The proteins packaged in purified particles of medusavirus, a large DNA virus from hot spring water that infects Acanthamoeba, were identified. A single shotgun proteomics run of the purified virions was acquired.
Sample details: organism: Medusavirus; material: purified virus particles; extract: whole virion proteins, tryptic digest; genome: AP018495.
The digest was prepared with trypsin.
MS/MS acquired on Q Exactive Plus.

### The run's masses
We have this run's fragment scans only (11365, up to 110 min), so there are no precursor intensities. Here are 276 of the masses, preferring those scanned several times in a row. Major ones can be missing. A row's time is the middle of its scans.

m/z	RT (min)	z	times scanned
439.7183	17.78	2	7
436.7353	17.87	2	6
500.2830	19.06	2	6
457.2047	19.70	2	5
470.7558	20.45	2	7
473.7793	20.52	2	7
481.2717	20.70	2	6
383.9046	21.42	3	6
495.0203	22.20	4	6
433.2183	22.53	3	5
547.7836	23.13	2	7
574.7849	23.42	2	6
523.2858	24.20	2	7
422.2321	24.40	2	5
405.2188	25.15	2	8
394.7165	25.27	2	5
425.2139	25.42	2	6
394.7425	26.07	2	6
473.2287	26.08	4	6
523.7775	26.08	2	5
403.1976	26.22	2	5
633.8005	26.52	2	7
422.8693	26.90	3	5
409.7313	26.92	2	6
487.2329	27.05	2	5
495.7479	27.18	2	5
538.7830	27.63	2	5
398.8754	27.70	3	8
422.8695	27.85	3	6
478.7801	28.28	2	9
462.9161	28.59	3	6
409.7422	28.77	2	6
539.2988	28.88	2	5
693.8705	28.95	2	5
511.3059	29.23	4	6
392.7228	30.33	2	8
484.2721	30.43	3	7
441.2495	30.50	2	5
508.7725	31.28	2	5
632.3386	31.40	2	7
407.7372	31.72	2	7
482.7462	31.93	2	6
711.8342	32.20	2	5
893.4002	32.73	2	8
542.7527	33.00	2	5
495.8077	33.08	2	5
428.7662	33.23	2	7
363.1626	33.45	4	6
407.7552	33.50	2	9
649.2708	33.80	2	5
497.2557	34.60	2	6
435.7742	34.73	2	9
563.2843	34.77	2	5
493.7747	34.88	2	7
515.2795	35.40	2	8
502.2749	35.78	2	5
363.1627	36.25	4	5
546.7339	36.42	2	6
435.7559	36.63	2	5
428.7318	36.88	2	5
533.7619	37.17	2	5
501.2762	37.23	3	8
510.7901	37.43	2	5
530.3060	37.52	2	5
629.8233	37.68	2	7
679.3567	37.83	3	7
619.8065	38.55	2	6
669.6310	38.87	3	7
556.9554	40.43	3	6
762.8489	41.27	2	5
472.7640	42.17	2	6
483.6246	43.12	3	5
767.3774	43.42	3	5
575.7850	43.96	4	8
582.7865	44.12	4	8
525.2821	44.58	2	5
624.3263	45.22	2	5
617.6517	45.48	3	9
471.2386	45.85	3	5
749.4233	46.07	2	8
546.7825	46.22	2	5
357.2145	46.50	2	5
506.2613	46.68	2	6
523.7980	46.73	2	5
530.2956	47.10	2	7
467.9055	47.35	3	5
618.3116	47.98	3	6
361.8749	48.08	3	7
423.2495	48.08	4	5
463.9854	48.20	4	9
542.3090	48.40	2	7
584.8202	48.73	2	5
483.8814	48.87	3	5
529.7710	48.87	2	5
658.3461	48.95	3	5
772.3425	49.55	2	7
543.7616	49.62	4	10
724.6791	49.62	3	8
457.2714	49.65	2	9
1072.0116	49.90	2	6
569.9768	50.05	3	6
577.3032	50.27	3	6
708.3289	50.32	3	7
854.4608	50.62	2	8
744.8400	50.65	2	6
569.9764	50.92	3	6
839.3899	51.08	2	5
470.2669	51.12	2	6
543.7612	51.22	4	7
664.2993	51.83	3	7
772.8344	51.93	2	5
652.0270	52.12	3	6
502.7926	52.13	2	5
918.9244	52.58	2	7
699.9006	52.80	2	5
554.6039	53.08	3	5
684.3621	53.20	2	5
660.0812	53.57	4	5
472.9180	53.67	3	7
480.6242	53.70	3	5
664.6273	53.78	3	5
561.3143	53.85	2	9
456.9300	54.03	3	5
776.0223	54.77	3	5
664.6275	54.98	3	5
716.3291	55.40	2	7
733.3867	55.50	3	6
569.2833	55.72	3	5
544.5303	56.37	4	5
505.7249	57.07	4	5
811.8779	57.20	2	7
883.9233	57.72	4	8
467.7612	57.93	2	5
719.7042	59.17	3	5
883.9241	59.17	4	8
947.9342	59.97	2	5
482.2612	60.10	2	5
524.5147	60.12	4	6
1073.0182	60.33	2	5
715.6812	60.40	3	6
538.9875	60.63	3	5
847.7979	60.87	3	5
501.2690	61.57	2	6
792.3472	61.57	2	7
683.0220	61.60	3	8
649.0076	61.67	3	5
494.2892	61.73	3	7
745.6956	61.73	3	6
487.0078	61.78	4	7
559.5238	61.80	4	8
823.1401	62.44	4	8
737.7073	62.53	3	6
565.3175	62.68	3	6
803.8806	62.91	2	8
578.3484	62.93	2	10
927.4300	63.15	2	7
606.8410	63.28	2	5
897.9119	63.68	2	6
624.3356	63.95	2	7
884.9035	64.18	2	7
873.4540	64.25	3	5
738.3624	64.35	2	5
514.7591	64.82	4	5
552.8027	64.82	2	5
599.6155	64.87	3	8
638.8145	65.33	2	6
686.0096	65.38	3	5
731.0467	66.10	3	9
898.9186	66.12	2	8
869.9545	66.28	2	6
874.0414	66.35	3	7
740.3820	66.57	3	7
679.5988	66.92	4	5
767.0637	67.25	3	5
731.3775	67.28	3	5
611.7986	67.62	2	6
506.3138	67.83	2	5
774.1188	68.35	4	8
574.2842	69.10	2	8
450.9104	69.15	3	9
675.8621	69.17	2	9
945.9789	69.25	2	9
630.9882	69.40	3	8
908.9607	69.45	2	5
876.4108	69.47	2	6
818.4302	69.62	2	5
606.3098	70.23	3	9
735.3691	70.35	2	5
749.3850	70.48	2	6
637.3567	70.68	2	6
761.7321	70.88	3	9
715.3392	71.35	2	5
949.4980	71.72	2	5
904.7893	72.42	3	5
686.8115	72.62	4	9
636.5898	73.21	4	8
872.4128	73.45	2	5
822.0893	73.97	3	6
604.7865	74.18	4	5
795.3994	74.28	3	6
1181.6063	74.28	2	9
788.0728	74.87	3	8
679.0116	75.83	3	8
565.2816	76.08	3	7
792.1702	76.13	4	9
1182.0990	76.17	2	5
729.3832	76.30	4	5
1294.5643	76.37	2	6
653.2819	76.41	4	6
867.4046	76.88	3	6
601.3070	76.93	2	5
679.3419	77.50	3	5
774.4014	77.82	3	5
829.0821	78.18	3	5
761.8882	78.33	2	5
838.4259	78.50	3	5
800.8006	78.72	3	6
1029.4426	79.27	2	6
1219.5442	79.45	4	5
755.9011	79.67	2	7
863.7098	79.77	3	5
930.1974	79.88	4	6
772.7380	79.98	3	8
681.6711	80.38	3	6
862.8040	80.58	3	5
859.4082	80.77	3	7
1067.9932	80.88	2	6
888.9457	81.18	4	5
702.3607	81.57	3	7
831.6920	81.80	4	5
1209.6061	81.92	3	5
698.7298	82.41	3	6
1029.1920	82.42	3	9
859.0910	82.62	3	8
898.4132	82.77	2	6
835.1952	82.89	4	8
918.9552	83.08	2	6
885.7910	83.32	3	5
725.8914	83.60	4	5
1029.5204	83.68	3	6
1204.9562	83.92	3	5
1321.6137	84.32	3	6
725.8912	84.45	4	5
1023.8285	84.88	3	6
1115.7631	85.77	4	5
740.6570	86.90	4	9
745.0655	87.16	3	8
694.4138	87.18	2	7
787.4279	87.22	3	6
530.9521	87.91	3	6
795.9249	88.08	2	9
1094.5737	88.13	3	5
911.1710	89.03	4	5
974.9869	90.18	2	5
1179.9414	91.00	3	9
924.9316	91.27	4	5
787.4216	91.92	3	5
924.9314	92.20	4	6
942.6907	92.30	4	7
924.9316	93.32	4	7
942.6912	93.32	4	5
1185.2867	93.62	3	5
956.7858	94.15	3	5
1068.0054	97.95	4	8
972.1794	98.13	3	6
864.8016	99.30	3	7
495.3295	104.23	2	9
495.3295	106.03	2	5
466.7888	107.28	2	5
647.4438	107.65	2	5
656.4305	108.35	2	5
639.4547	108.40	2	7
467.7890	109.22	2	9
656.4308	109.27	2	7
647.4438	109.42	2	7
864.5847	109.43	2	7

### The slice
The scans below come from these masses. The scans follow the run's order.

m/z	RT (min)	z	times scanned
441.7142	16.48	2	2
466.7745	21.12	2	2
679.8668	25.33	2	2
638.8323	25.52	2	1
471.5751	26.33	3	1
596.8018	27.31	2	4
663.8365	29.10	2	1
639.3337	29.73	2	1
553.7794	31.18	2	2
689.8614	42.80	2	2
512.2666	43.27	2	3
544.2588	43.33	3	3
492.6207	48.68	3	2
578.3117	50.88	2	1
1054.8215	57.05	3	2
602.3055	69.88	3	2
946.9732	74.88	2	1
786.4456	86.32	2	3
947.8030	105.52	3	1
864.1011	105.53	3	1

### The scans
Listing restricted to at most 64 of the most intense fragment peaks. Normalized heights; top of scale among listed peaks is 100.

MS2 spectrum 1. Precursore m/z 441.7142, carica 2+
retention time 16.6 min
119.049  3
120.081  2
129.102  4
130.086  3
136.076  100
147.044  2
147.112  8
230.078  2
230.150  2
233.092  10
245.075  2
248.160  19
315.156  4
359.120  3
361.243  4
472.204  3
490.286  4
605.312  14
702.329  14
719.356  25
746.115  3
Peptide call: YNDELTK (confidence 0.99)
Fragment annotation:
119.049  3 unassigned
120.081  2 unassigned
129.102  4 y1-H2O
130.086  3 y1-NH3
136.076  100 imm. Y
147.044  2 unassigned
147.112  8 y1
230.078  2 int(ND)
230.150  2 y2-H2O
233.092  10 unassigned
245.075  2 int(DE)
248.160  19 y2
315.156  4 unassigned
359.120  3 int(NDE)
361.243  4 y3
472.204  3 int(NDEL)
490.286  4 y4
605.312  14 y5
702.329  14 y6-NH3
719.356  25 y6
746.115  3 unassigned

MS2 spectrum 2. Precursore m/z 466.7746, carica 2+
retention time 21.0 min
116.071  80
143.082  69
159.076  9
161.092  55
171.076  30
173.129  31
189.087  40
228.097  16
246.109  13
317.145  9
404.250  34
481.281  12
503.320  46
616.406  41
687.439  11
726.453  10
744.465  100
Peptide call: STGAIVGTVK (confidence 0.99)
Fragment annotation:
116.071  80 unassigned
143.082  69 unassigned
159.076  9 int(TG)
161.092  55 a2
171.076  30 b2-H2O
173.129  31 unassigned
189.087  40 b2
228.097  16 b3-H2O
246.109  13 b3
317.145  9 b4
404.250  34 y4
481.281  12 unassigned
503.320  46 y5
616.406  41 y6
687.439  11 y7
726.453  10 y8-H2O
744.465  100 y8

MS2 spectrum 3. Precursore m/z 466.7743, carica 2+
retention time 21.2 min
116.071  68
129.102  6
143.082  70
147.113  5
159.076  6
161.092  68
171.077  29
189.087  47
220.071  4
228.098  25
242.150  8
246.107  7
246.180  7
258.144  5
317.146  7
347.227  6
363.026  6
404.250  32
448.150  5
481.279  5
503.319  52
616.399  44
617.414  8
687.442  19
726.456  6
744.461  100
The same precursor as scan 2 and at about the same time. Recurring here: that scan's b2, b3, b4, y4, y5, y6, y7 and y8.
Peptide call: STGAIVGTVK (confidence 0.99)
Fragment annotation:
116.071  68 unassigned
129.102  6 y1-H2O
143.082  70 unassigned
147.113  5 y1
159.076  6 int(TG)
161.092  68 a2
171.077  29 b2-H2O
189.087  47 b2
220.071  4 unassigned
228.098  25 b3-H2O
242.150  8 int(GAI)
246.107  7 b3
246.180  7 y2
258.144  5 int(VGT)
317.146  7 b4
347.227  6 y3
363.026  6 unassigned
404.250  32 y4
448.150  5 unassigned
481.279  5 unassigned
503.319  52 y5
616.399  44 y6
617.414  8 unassigned
687.442  19 y7
726.456  6 y8-H2O
744.461  100 y8

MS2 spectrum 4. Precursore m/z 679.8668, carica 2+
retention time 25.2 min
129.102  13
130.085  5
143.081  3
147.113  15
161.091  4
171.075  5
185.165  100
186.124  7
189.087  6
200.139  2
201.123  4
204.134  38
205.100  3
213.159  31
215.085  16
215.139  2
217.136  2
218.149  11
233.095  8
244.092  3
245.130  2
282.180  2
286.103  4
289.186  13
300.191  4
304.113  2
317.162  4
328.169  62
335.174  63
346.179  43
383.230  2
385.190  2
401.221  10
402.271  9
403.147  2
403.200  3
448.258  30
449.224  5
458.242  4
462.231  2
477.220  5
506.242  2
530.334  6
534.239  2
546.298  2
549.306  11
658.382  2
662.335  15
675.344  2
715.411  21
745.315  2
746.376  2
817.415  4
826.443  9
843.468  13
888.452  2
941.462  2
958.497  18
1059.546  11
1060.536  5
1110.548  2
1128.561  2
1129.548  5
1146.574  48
Peptide call: VISTDQGQQLAAK (confidence 0.99)
Fragment annotation:
129.102  13 y1-H2O
130.085  5 y1-NH3
143.081  3 int(AA)
147.113  15 y1
161.091  4 int(ST-CO)
171.075  5 int(ST-H2O)
185.165  100 a2
186.124  7 unassigned
189.087  6 int(ST)
200.139  2 y2-H2O
201.123  4 y2-NH3
204.134  38 unassigned
205.100  3 unassigned
213.159  31 b2
215.085  16 unassigned
215.139  2 unassigned
217.136  2 unassigned
218.149  11 y2
233.095  8 unassigned
244.092  3 int(DQ)
245.130  2 unassigned
282.180  2 b3-H2O
286.103  4 int(STD-H2O)
289.186  13 y3
300.191  4 b3
304.113  2 int(STD)
317.162  4 unassigned
328.169  62 unassigned
335.174  63 unassigned
346.179  43 unassigned
383.230  2 b4-H2O
385.190  2 unassigned
401.221  10 unassigned
402.271  9 y4
403.147  2 unassigned
403.200  3 unassigned
448.258  30 unassigned
449.224  5 unassigned
458.242  4 unassigned
462.231  2 unassigned
477.220  5 unassigned
506.242  2 unassigned
530.334  6 y5
534.239  2 unassigned
546.298  2 unassigned
549.306  11 unassigned
658.382  2 y6
662.335  15 unassigned
675.344  2 unassigned
715.411  21 y7
745.315  2 unassigned
746.376  2 unassigned
817.415  4 unassigned
826.443  9 y8-NH3
843.468  13 y8
888.452  2 unassigned
941.462  2 y9-NH3
958.497  18 y9
1059.546  11 y10
1060.536  5 unassigned
1110.548  2 unassigned
1128.561  2 y11-H2O
1129.548  5 y11-NH3
1146.574  48 y11

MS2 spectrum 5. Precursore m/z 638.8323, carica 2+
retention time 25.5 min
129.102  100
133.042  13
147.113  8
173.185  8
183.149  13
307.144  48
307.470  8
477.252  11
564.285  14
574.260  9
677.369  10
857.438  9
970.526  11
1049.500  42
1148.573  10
Peptide call: KVENELSGIC[Carbamidomethyl]K (confidence 0.99)
Fragment annotation:
129.102  100 y1-H2O
133.042  13 imm. C(cam)
147.113  8 y1
173.185  8 unassigned
183.149  13 unassigned
307.144  48 y2
307.470  8 unassigned
477.252  11 y4
564.285  14 y5
574.260  9 unassigned
677.369  10 y6
857.438  9 b8
970.526  11 b9
1049.500  42 y9
1148.573  10 y10

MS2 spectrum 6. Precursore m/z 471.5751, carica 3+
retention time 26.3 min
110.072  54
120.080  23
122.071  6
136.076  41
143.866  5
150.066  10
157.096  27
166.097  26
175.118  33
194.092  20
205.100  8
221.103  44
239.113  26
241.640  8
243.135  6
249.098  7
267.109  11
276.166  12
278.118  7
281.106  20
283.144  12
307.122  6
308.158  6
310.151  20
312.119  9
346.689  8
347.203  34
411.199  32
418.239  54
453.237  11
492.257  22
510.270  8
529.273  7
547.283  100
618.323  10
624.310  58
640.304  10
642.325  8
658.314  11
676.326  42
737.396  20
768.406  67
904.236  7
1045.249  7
Peptide call: THATVNLEEAATR (confidence 0.99)
Fragment annotation:
110.072  54 imm. H
120.080  23 unassigned
122.071  6 unassigned
136.076  41 unassigned
143.866  5 unassigned
150.066  10 unassigned
157.096  27 unassigned
166.097  26 unassigned
175.118  33 y1
194.092  20 unassigned
205.100  8 unassigned
221.103  44 b2-H2O
239.113  26 b2
241.640  8 unassigned
243.135  6 int(LE)
249.098  7 unassigned
267.109  11 unassigned
276.166  12 y2
278.118  7 unassigned
281.106  20 unassigned
283.144  12 unassigned
307.122  6 unassigned
308.158  6 unassigned
310.151  20 b3
312.119  9 unassigned
346.689  8 unassigned
347.203  34 y3
411.199  32 b4
418.239  54 y4
453.237  11 unassigned
492.257  22 b5-H2O
510.270  8 b5
529.273  7 y5-H2O
547.283  100 y5
618.323  10 unassigned
624.310  58 b6
640.304  10 unassigned
642.325  8 unassigned
658.314  11 y6-H2O
676.326  42 y6
737.396  20 b7
768.406  67 unassigned
904.236  7 unassigned
1045.249  7 unassigned

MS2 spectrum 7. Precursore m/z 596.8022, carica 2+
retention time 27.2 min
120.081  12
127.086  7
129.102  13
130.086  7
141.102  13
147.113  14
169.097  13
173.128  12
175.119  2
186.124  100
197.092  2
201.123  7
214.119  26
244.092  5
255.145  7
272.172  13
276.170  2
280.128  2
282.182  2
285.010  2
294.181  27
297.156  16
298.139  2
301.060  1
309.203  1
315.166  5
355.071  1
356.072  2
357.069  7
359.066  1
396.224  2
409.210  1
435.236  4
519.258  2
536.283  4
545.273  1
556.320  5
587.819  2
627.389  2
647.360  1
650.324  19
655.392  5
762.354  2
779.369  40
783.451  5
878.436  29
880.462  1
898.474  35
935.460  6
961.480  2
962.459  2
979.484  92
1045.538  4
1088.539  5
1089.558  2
Peptide call: NVTVENTYPR (confidence 0.99)
Fragment annotation:
120.081  12 unassigned
127.086  7 unassigned
129.102  13 unassigned
130.086  7 unassigned
141.102  13 unassigned
147.113  14 unassigned
169.097  13 unassigned
173.128  12 int(VT-CO)
175.119  2 y1
186.124  100 a2
197.092  2 b2-NH3
201.123  7 int(VT)
214.119  26 b2
244.092  5 int(EN)
255.145  7 y2-NH3
272.172  13 y2
276.170  2 unassigned
280.128  2 unassigned
282.182  2 unassigned
285.010  2 unassigned
294.181  27 unassigned
297.156  16 b3-H2O
298.139  2 b3-NH3
301.060  1 unassigned
309.203  1 unassigned
315.166  5 b3
355.071  1 unassigned
356.072  2 unassigned
357.069  7 unassigned
359.066  1 unassigned
396.224  2 b4-H2O
409.210  1 unassigned
435.236  4 y3
519.258  2 y4-NH3
536.283  4 y4
545.273  1 unassigned
556.320  5 unassigned
587.819  2 unassigned
627.389  2 unassigned
647.360  1 unassigned
650.324  19 y5
655.392  5 unassigned
762.354  2 unassigned
779.369  40 y6
783.451  5 unassigned
878.436  29 y7
880.462  1 unassigned
898.474  35 unassigned
935.460  6 unassigned
961.480  2 y8-H2O
962.459  2 y8-NH3
979.484  92 y8
1045.538  4 unassigned
1088.539  5 unassigned
1089.558  2 unassigned

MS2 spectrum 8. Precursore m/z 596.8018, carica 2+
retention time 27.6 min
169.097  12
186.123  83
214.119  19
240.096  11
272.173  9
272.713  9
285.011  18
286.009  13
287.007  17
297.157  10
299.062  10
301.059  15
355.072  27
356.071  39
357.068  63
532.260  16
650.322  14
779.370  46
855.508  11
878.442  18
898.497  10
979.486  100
The same precursor as scan 7 and at about the same time. Shared peaks include that scan's b2, y2, y5, y6, y7 and y8.
Peptide call: NVTVENTYPR (confidence 0.99)
Fragment annotation:
169.097  12 unassigned
186.123  83 a2
214.119  19 b2
240.096  11 unassigned
272.173  9 y2
272.713  9 unassigned
285.011  18 unassigned
286.009  13 unassigned
287.007  17 unassigned
297.157  10 b3-H2O
299.062  10 unassigned
301.059  15 unassigned
355.072  27 unassigned
356.071  39 unassigned
357.068  63 unassigned
532.260  16 unassigned
650.322  14 y5
779.370  46 y6
855.508  11 unassigned
878.442  18 y7
898.497  10 unassigned
979.486  100 y8

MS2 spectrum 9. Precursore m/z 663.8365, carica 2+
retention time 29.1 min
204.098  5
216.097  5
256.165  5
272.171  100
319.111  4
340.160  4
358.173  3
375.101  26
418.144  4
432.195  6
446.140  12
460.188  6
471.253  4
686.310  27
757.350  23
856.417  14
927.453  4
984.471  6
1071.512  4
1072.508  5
Peptide call: AALSGAVAPSDDPR (confidence 0.99)
Fragment annotation:
204.098  5 unassigned
216.097  5 int(SGA)
256.165  5 b3
272.171  100 y2
319.111  4 unassigned
340.160  4 unassigned
358.173  3 unassigned
375.101  26 unassigned
418.144  4 unassigned
432.195  6 unassigned
446.140  12 unassigned
460.188  6 unassigned
471.253  4 b6
686.310  27 y6
757.350  23 y7
856.417  14 y8
927.453  4 y9
984.471  6 y10
1071.512  4 y11
1072.508  5 unassigned

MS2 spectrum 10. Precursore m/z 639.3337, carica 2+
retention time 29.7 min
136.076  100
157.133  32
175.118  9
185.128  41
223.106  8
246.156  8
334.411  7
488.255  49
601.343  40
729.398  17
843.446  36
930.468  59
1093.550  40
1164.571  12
Peptide call: IAYSNQLNQAR (confidence 0.99)
Fragment annotation:
136.076  100 imm. Y
157.133  32 a2
175.118  9 y1
185.128  41 b2
223.106  8 unassigned
246.156  8 y2
334.411  7 unassigned
488.255  49 y4
601.343  40 y5
729.398  17 y6
843.446  36 y7
930.468  59 y8
1093.550  40 y9
1164.571  12 y10

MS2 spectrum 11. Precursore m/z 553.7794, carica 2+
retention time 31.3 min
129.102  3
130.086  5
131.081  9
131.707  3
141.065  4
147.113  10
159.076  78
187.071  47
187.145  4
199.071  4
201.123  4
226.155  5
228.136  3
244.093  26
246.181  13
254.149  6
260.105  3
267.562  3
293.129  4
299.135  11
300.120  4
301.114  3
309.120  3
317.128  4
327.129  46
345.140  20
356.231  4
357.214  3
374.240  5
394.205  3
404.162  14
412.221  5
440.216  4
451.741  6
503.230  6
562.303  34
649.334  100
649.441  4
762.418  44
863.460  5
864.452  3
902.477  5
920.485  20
Peptide call: DAGTISGMQVK (confidence 0.99)
Fragment annotation:
129.102  3 y1-H2O
130.086  5 y1-NH3
131.081  9 unassigned
131.707  3 unassigned
141.065  4 unassigned
147.113  10 y1
159.076  78 a2
187.071  47 b2
187.145  4 unassigned
199.071  4 unassigned
201.123  4 int(IS)
226.155  5 unassigned
228.136  3 int(QV)
244.093  26 b3
246.181  13 y2
254.149  6 unassigned
260.105  3 int(MQ)
267.562  3 unassigned
293.129  4 unassigned
299.135  11 unassigned
300.120  4 unassigned
301.114  3 unassigned
309.120  3 unassigned
317.128  4 int(GMQ)
327.129  46 b4-H2O
345.140  20 b4
356.231  4 y3-H2O
357.214  3 y3-NH3
374.240  5 y3
394.205  3 unassigned
404.162  14 int(SGMQ)
412.221  5 unassigned
440.216  4 b5-H2O
451.741  6 y9-H2O++
503.230  6 unassigned
562.303  34 y5
649.334  100 y6
649.441  4 unassigned
762.418  44 y7
863.460  5 y8
864.452  3 unassigned
902.477  5 y9-H2O
920.485  20 y9

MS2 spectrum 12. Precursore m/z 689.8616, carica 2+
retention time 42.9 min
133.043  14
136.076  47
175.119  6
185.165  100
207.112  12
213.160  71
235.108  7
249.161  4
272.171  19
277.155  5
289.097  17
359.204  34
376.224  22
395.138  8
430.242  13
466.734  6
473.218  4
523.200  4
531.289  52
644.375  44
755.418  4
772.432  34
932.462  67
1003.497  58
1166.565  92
Peptide call: VIYAC[Carbamidomethyl]QLTASPR (confidence 0.99)
Fragment annotation:
133.043  14 imm. C(cam)
136.076  47 imm. Y
175.119  6 y1
185.165  100 a2
207.112  12 int(YA-CO)
213.160  71 b2
235.108  7 int(YA)
249.161  4 int(IY-CO)
272.171  19 y2
277.155  5 int(IY)
289.097  17 int(C[Carbamidomethyl]Q)
359.204  34 y3
376.224  22 b3
395.138  8 int(YAC[Carbamidomethyl])
430.242  13 y4
466.734  6 y8++
473.218  4 int(AC[Carbamidomethyl]QL)
523.200  4 int(YAC[Carbamidomethyl]Q)
531.289  52 y5
644.375  44 y6
755.418  4 unassigned
772.432  34 y7
932.462  67 y8
1003.497  58 y9
1166.565  92 y10

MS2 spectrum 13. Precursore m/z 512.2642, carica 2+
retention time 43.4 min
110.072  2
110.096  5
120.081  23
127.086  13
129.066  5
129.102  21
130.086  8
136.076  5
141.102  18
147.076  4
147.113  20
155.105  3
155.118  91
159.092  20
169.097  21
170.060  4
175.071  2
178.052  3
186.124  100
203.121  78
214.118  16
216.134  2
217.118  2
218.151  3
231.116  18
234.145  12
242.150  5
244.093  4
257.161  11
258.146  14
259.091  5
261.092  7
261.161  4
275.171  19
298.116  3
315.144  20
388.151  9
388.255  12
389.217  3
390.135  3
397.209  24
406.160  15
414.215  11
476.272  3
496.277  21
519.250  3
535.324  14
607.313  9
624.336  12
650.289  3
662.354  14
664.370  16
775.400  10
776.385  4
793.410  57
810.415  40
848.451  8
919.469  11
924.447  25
Peptide call: VMEEFLQK (confidence 0.99)
Fragment annotation:
110.072  2 unassigned
110.096  5 unassigned
120.081  23 imm. F
127.086  13 unassigned
129.066  5 unassigned
129.102  21 y1-H2O
130.086  8 y1-NH3
136.076  5 unassigned
141.102  18 unassigned
147.076  4 unassigned
147.113  20 y1
155.105  3 unassigned
155.118  91 unassigned
159.092  20 unassigned
169.097  21 unassigned
170.060  4 unassigned
175.071  2 unassigned
178.052  3 unassigned
186.124  100 unassigned
203.121  78 a2
214.118  16 unassigned
216.134  2 unassigned
217.118  2 unassigned
218.151  3 unassigned
231.116  18 b2
234.145  12 unassigned
242.150  5 unassigned
244.093  4 unassigned
257.161  11 y2-H2O
258.146  14 y2-NH3
259.091  5 unassigned
261.092  7 unassigned
261.161  4 unassigned
275.171  19 y2
298.116  3 unassigned
315.144  20 unassigned
388.151  9 int(EEF-H2O)
388.255  12 y3
389.217  3 int(FLQ)
390.135  3 int(MEE)
397.209  24 y6++
406.160  15 int(EEF)
414.215  11 unassigned
476.272  3 unassigned
496.277  21 unassigned
519.250  3 unassigned
535.324  14 y4
607.313  9 unassigned
624.336  12 unassigned
650.289  3 unassigned
662.354  14 unassigned
664.370  16 y5
775.400  10 y6-H2O
776.385  4 y6-NH3
793.410  57 y6
810.415  40 unassigned
848.451  8 unassigned
919.469  11 unassigned
924.447  25 y7

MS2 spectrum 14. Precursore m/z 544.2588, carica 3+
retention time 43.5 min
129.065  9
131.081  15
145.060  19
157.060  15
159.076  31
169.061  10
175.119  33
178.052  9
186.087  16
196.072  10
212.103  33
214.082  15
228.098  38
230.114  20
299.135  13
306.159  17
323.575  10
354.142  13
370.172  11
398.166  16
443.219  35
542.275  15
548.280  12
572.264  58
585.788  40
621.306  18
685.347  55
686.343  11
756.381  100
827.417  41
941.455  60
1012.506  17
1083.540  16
Peptide call: GSSSAASAANAAIEHMR (confidence 0.99)
Fragment annotation:
129.065  9 unassigned
131.081  15 int(SA-CO)
145.060  19 b2
157.060  15 unassigned
159.076  31 int(SA)
169.061  10 unassigned
175.119  33 y1
178.052  9 unassigned
186.087  16 int(AN)
196.072  10 unassigned
212.103  33 int(SAA-H2O)
214.082  15 b3-H2O
228.098  38 unassigned
230.114  20 int(SAA)
299.135  13 unassigned
306.159  17 y2
323.575  10 unassigned
354.142  13 unassigned
370.172  11 unassigned
398.166  16 unassigned
443.219  35 y3
542.275  15 y10++
548.280  12 unassigned
572.264  58 y4
585.788  40 y11++
621.306  18 y12++
685.347  55 y5
686.343  11 unassigned
756.381  100 y6
827.417  41 y7
941.455  60 y8
1012.506  17 y9
1083.540  16 y10

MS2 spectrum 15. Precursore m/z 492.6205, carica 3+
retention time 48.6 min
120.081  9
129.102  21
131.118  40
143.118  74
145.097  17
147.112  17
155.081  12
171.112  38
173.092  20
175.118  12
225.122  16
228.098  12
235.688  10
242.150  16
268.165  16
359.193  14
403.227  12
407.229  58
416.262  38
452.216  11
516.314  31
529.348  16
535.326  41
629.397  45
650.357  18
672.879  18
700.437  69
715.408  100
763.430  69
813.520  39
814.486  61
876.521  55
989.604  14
Peptide call: IQASSLLLDKPYK (confidence 0.99)
Fragment annotation:
120.081  9 unassigned
129.102  21 y1-H2O
131.118  40 unassigned
143.118  74 unassigned
145.097  17 unassigned
147.112  17 y1
155.081  12 unassigned
171.112  38 unassigned
173.092  20 unassigned
175.118  12 unassigned
225.122  16 b2-NH3
228.098  12 unassigned
235.688  10 unassigned
242.150  16 b2
268.165  16 y4++
359.193  14 int(ASSL)
403.227  12 unassigned
407.229  58 y3
416.262  38 unassigned
452.216  11 unassigned
516.314  31 unassigned
529.348  16 unassigned
535.326  41 y4
629.397  45 unassigned
650.357  18 y5
672.879  18 y12-H2O++
700.437  69 unassigned
715.408  100 unassigned
763.430  69 y6
813.520  39 unassigned
814.486  61 unassigned
876.521  55 y7
989.604  14 y8

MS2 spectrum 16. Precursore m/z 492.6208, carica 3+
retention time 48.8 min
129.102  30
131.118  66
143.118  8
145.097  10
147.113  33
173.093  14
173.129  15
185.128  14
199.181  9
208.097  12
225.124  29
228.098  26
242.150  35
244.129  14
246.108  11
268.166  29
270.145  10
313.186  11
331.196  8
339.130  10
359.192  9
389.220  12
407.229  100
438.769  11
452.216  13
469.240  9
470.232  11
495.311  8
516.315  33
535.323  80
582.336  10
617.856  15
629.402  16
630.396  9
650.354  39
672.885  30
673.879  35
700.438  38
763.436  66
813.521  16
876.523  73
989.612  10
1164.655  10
The same precursor as scan 15 and at about the same time. The peaks in common include scan 15's y1, y3, y4, y4++, y5, y6, y7 and y8.
Peptide call: IQASSLLLDKPYK (confidence 0.99)
Fragment annotation:
129.102  30 y1-H2O
131.118  66 unassigned
143.118  8 unassigned
145.097  10 unassigned
147.113  33 y1
173.093  14 unassigned
173.129  15 unassigned
185.128  14 unassigned
199.181  9 unassigned
208.097  12 unassigned
225.124  29 b2-NH3
228.098  26 int(ASS-H2O)
242.150  35 b2
244.129  14 int(DK)
246.108  11 int(ASS)
268.166  29 y4++
270.145  10 unassigned
313.186  11 b3
331.196  8 unassigned
339.130  10 unassigned
359.192  9 int(ASSL)
389.220  12 y3-H2O
407.229  100 y3
438.769  11 y7++
452.216  13 unassigned
469.240  9 b5-H2O
470.232  11 b5-NH3
495.311  8 y8++
516.315  33 unassigned
535.323  80 y4
582.336  10 y10++
617.856  15 y11++
629.402  16 unassigned
630.396  9 unassigned
650.354  39 y5
672.885  30 y12-H2O++
673.879  35 unassigned
700.438  38 unassigned
763.436  66 y6
813.521  16 unassigned
876.523  73 y7
989.612  10 y8
1164.655  10 unassigned

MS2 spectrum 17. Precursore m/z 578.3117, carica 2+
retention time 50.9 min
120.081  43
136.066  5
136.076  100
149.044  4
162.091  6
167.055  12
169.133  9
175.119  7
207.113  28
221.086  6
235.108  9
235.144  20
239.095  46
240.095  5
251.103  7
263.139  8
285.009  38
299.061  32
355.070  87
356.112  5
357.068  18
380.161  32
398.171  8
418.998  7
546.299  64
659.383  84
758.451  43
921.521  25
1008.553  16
Peptide call: FSYVLGNTVR (confidence 0.98)
Fragment annotation:
120.081  43 imm. F
136.066  5 unassigned
136.076  100 imm. Y
149.044  4 unassigned
162.091  6 unassigned
167.055  12 unassigned
169.133  9 unassigned
175.119  7 y1
207.113  28 a2
221.086  6 unassigned
235.108  9 b2
235.144  20 int(YV-CO)
239.095  46 unassigned
240.095  5 unassigned
251.103  7 int(SY)
263.139  8 int(YV)
285.009  38 unassigned
299.061  32 unassigned
355.070  87 unassigned
356.112  5 unassigned
357.068  18 unassigned
380.161  32 b3-H2O
398.171  8 b3
418.998  7 unassigned
546.299  64 y5
659.383  84 y6
758.451  43 y7
921.521  25 y8
1008.553  16 y9

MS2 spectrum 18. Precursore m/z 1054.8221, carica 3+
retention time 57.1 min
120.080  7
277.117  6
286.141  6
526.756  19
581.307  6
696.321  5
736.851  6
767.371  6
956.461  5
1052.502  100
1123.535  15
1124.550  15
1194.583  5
Peptide call: VADFTQDKVTQAGEFESDAAPSTADTAAYR (confidence 0.60)
Fragment annotation:
120.080  7 imm. F
277.117  6 int(EF)
286.141  6 b3
526.756  19 y10++
581.307  6 y5
696.321  5 unassigned
736.851  6 b14-H2O++
767.371  6 y7
956.461  5 unassigned
1052.502  100 y10
1123.535  15 y11
1124.550  15 unassigned
1194.583  5 y12

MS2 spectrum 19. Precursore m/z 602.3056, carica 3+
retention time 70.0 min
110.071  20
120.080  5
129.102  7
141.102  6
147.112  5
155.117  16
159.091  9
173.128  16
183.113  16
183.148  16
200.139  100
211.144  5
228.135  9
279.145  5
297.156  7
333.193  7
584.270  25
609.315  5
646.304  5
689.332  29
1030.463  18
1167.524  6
Peptide call: NISIPIHNFYSDAWK (confidence 0.90)
Fragment annotation:
110.071  20 imm. H
120.080  5 imm. F
129.102  7 y1-H2O
141.102  6 unassigned
147.112  5 y1
155.117  16 unassigned
159.091  9 imm. W
173.128  16 unassigned
183.113  16 unassigned
183.148  16 int(IP-CO)
200.139  100 a2
211.144  5 int(IP)
228.135  9 b2
279.145  5 unassigned
297.156  7 b3-H2O
333.193  7 y2
584.270  25 y9++
609.315  5 int(PIHNF)
646.304  5 unassigned
689.332  29 y11++
1030.463  18 y8
1167.524  6 y9

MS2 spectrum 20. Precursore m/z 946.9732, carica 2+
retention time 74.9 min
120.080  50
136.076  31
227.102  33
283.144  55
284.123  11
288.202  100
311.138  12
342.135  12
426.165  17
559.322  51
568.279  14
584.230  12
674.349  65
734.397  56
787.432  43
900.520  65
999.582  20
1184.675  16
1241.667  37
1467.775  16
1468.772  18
Peptide call: FYDPEGGQVLIDGVDLR (confidence 0.99)
Fragment annotation:
120.080  50 imm. F
136.076  31 imm. Y
227.102  33 int(PE)
283.144  55 a2
284.123  11 int(PEG)
288.202  100 y2
311.138  12 b2
342.135  12 unassigned
426.165  17 b3
559.322  51 y5
568.279  14 unassigned
584.230  12 unassigned
674.349  65 y6
734.397  56 y14++
787.432  43 y7
900.520  65 y8
999.582  20 y9
1184.675  16 y11
1241.667  37 y12
1467.775  16 y14
1468.772  18 y14 M+1

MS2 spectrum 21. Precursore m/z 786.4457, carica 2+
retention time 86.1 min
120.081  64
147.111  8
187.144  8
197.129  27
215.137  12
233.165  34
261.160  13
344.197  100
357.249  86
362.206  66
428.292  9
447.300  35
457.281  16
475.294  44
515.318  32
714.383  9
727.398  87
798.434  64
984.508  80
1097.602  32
Peptide call: ITFILWAPDSAPIK (confidence 0.99)
Fragment annotation:
120.081  64 imm. F
147.111  8 y1
187.144  8 a2
197.129  27 b2-H2O
215.137  12 b2
233.165  34 int(FI-CO)
261.160  13 int(FI)
344.197  100 b3-H2O
357.249  86 y3
362.206  66 b3
428.292  9 y4
447.300  35 unassigned
457.281  16 b4-H2O
475.294  44 b4
515.318  32 y5
714.383  9 unassigned
727.398  87 y7
798.434  64 y8
984.508  80 y9
1097.602  32 y10

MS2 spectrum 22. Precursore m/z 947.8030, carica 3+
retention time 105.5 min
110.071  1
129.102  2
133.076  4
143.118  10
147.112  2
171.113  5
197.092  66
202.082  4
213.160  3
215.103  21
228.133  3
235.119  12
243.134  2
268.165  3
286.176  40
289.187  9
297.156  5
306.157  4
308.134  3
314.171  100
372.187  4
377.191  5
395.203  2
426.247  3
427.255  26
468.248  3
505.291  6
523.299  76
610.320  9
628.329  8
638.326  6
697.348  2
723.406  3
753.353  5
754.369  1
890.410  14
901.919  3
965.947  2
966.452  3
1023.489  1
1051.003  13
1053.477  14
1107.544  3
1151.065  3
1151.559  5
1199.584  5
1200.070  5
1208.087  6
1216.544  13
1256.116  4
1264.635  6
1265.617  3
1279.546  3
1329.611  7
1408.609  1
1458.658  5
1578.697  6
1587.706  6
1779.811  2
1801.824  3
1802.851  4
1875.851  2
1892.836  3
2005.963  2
Peptide call: [Acetyl]-TAVLNSLGLETLEELYYHDDPHAAK (confidence 0.99)
Fragment annotation:
110.071  1 imm. H
129.102  2 y1-H2O
133.076  4 unassigned
143.118  10 int(AV-CO)
147.112  2 y1
171.113  5 int(AV)
197.092  66 b2-H2O
202.082  4 int(NS)
213.160  3 int(VL)
215.103  21 b2
228.133  3 int(LN)
235.119  12 int(PH)
243.134  2 int(LE)
268.165  3 unassigned
286.176  40 a3
289.187  9 y3
297.156  5 unassigned
306.157  4 int(PHA)
308.134  3 unassigned
314.171  100 b3
372.187  4 int(NSLG)
377.191  5 int(PHAA)
395.203  2 unassigned
426.247  3 y4
427.255  26 b4
468.248  3 unassigned
505.291  6 unassigned
523.299  76 y5
610.320  9 b6-H2O
628.329  8 b6
638.326  6 y6
697.348  2 unassigned
723.406  3 b7-H2O
753.353  5 y7
754.369  1 unassigned
890.410  14 y8
901.919  3 unassigned
965.947  2 y16++
966.452  3 y16++ M+1
1023.489  1 unassigned
1051.003  13 y18++
1053.477  14 y9
1107.544  3 y19++
1151.065  3 y20++
1151.559  5 y20++ M+1
1199.584  5 b21-H2O++
1200.070  5 b21-NH3++
1208.087  6 y21++
1216.544  13 y10
1256.116  4 y22-NH3++
1264.635  6 y22++
1265.617  3 unassigned
1279.546  3 unassigned
1329.611  7 y11
1408.609  1 unassigned
1458.658  5 y12
1578.697  6 unassigned
1587.706  6 y13
1779.811  2 unassigned
1801.824  3 y15
1802.851  4 unassigned
1875.851  2 unassigned
1892.836  3 unassigned
2005.963  2 unassigned

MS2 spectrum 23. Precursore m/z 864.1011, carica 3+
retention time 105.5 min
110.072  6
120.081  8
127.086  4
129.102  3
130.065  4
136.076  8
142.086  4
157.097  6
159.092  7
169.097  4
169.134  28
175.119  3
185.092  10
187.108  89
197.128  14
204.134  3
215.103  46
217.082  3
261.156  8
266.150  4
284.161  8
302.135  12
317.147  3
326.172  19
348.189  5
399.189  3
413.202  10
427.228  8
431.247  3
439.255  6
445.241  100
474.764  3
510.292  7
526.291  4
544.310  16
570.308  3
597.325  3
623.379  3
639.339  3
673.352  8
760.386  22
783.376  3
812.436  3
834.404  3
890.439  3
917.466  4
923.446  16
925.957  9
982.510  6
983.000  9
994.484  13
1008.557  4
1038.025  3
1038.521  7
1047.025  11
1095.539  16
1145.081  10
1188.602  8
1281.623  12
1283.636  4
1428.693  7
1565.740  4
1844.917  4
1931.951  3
Peptide call: DVSPVEIALTHFWTAYSEVPSGGK (confidence 0.99)
Fragment annotation:
110.072  6 imm. H
120.081  8 imm. F
127.086  4 unassigned
129.102  3 y1-H2O
130.065  4 unassigned
136.076  8 imm. Y
142.086  4 unassigned
157.097  6 int(SP-CO)
159.092  7 imm. W
169.097  4 unassigned
169.134  28 int(PV-CO)
175.119  3 unassigned
185.092  10 int(SP)
187.108  89 a2
197.128  14 int(PV)
204.134  3 y2
215.103  46 b2
217.082  3 int(SE)
261.156  8 y3
266.150  4 int(VSP-H2O)
284.161  8 int(VSP)
302.135  12 b3
317.147  3 unassigned
326.172  19 int(PVE)
348.189  5 y4
399.189  3 b4
413.202  10 int(SPVE)
427.228  8 y5-H2O
431.247  3 unassigned
439.255  6 int(PVEI)
445.241  100 y5
474.764  3 unassigned
510.292  7 int(PVEIA)
526.291  4 y6-H2O
544.310  16 y6
570.308  3 unassigned
597.325  3 unassigned
623.379  3 int(PVEIAL)
639.339  3 unassigned
673.352  8 y7
760.386  22 y8
783.376  3 y14++
812.436  3 unassigned
834.404  3 unassigned
890.439  3 y16++
917.466  4 unassigned
923.446  16 y9
925.957  9 y17++
982.510  6 y18++
983.000  9 unassigned
994.484  13 y10
1008.557  4 unassigned
1038.025  3 y19-H2O++
1038.521  7 y19-NH3++
1047.025  11 y19++
1095.539  16 y11
1145.081  10 y21++
1188.602  8 y22++
1281.623  12 y12
1283.636  4 unassigned
1428.693  7 y13
1565.740  4 y14
1844.917  4 unassigned
1931.951  3 unassigned

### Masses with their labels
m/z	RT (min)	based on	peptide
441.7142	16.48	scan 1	YNDELTK
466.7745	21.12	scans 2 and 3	STGAIVGTVK
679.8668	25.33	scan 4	VISTDQGQQLAAK
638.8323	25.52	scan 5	KVENELSGIC[Carbamidomethyl]K
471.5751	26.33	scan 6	THATVNLEEAATR
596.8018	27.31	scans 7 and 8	NVTVENTYPR
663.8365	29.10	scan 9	AALSGAVAPSDDPR
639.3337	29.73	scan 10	IAYSNQLNQAR
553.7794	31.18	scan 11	DAGTISGMQVK
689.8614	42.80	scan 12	VIYAC[Carbamidomethyl]QLTASPR
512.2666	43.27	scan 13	VMEEFLQK
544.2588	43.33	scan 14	GSSSAASAANAAIEHMR
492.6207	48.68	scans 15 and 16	IQASSLLLDKPYK
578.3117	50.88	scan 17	FSYVLGNTVR
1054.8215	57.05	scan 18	VADFTQDKVTQAGEFESDAAPSTADTAAYR (uncertain)
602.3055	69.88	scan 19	NISIPIHNFYSDAWK
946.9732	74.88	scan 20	FYDPEGGQVLIDGVDLR
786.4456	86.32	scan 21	ITFILWAPDSAPIK
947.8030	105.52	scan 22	[Acetyl]-TAVLNSLGLETLEELYYHDDPHAAK
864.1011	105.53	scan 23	DVSPVEIALTHFWTAYSEVPSGGK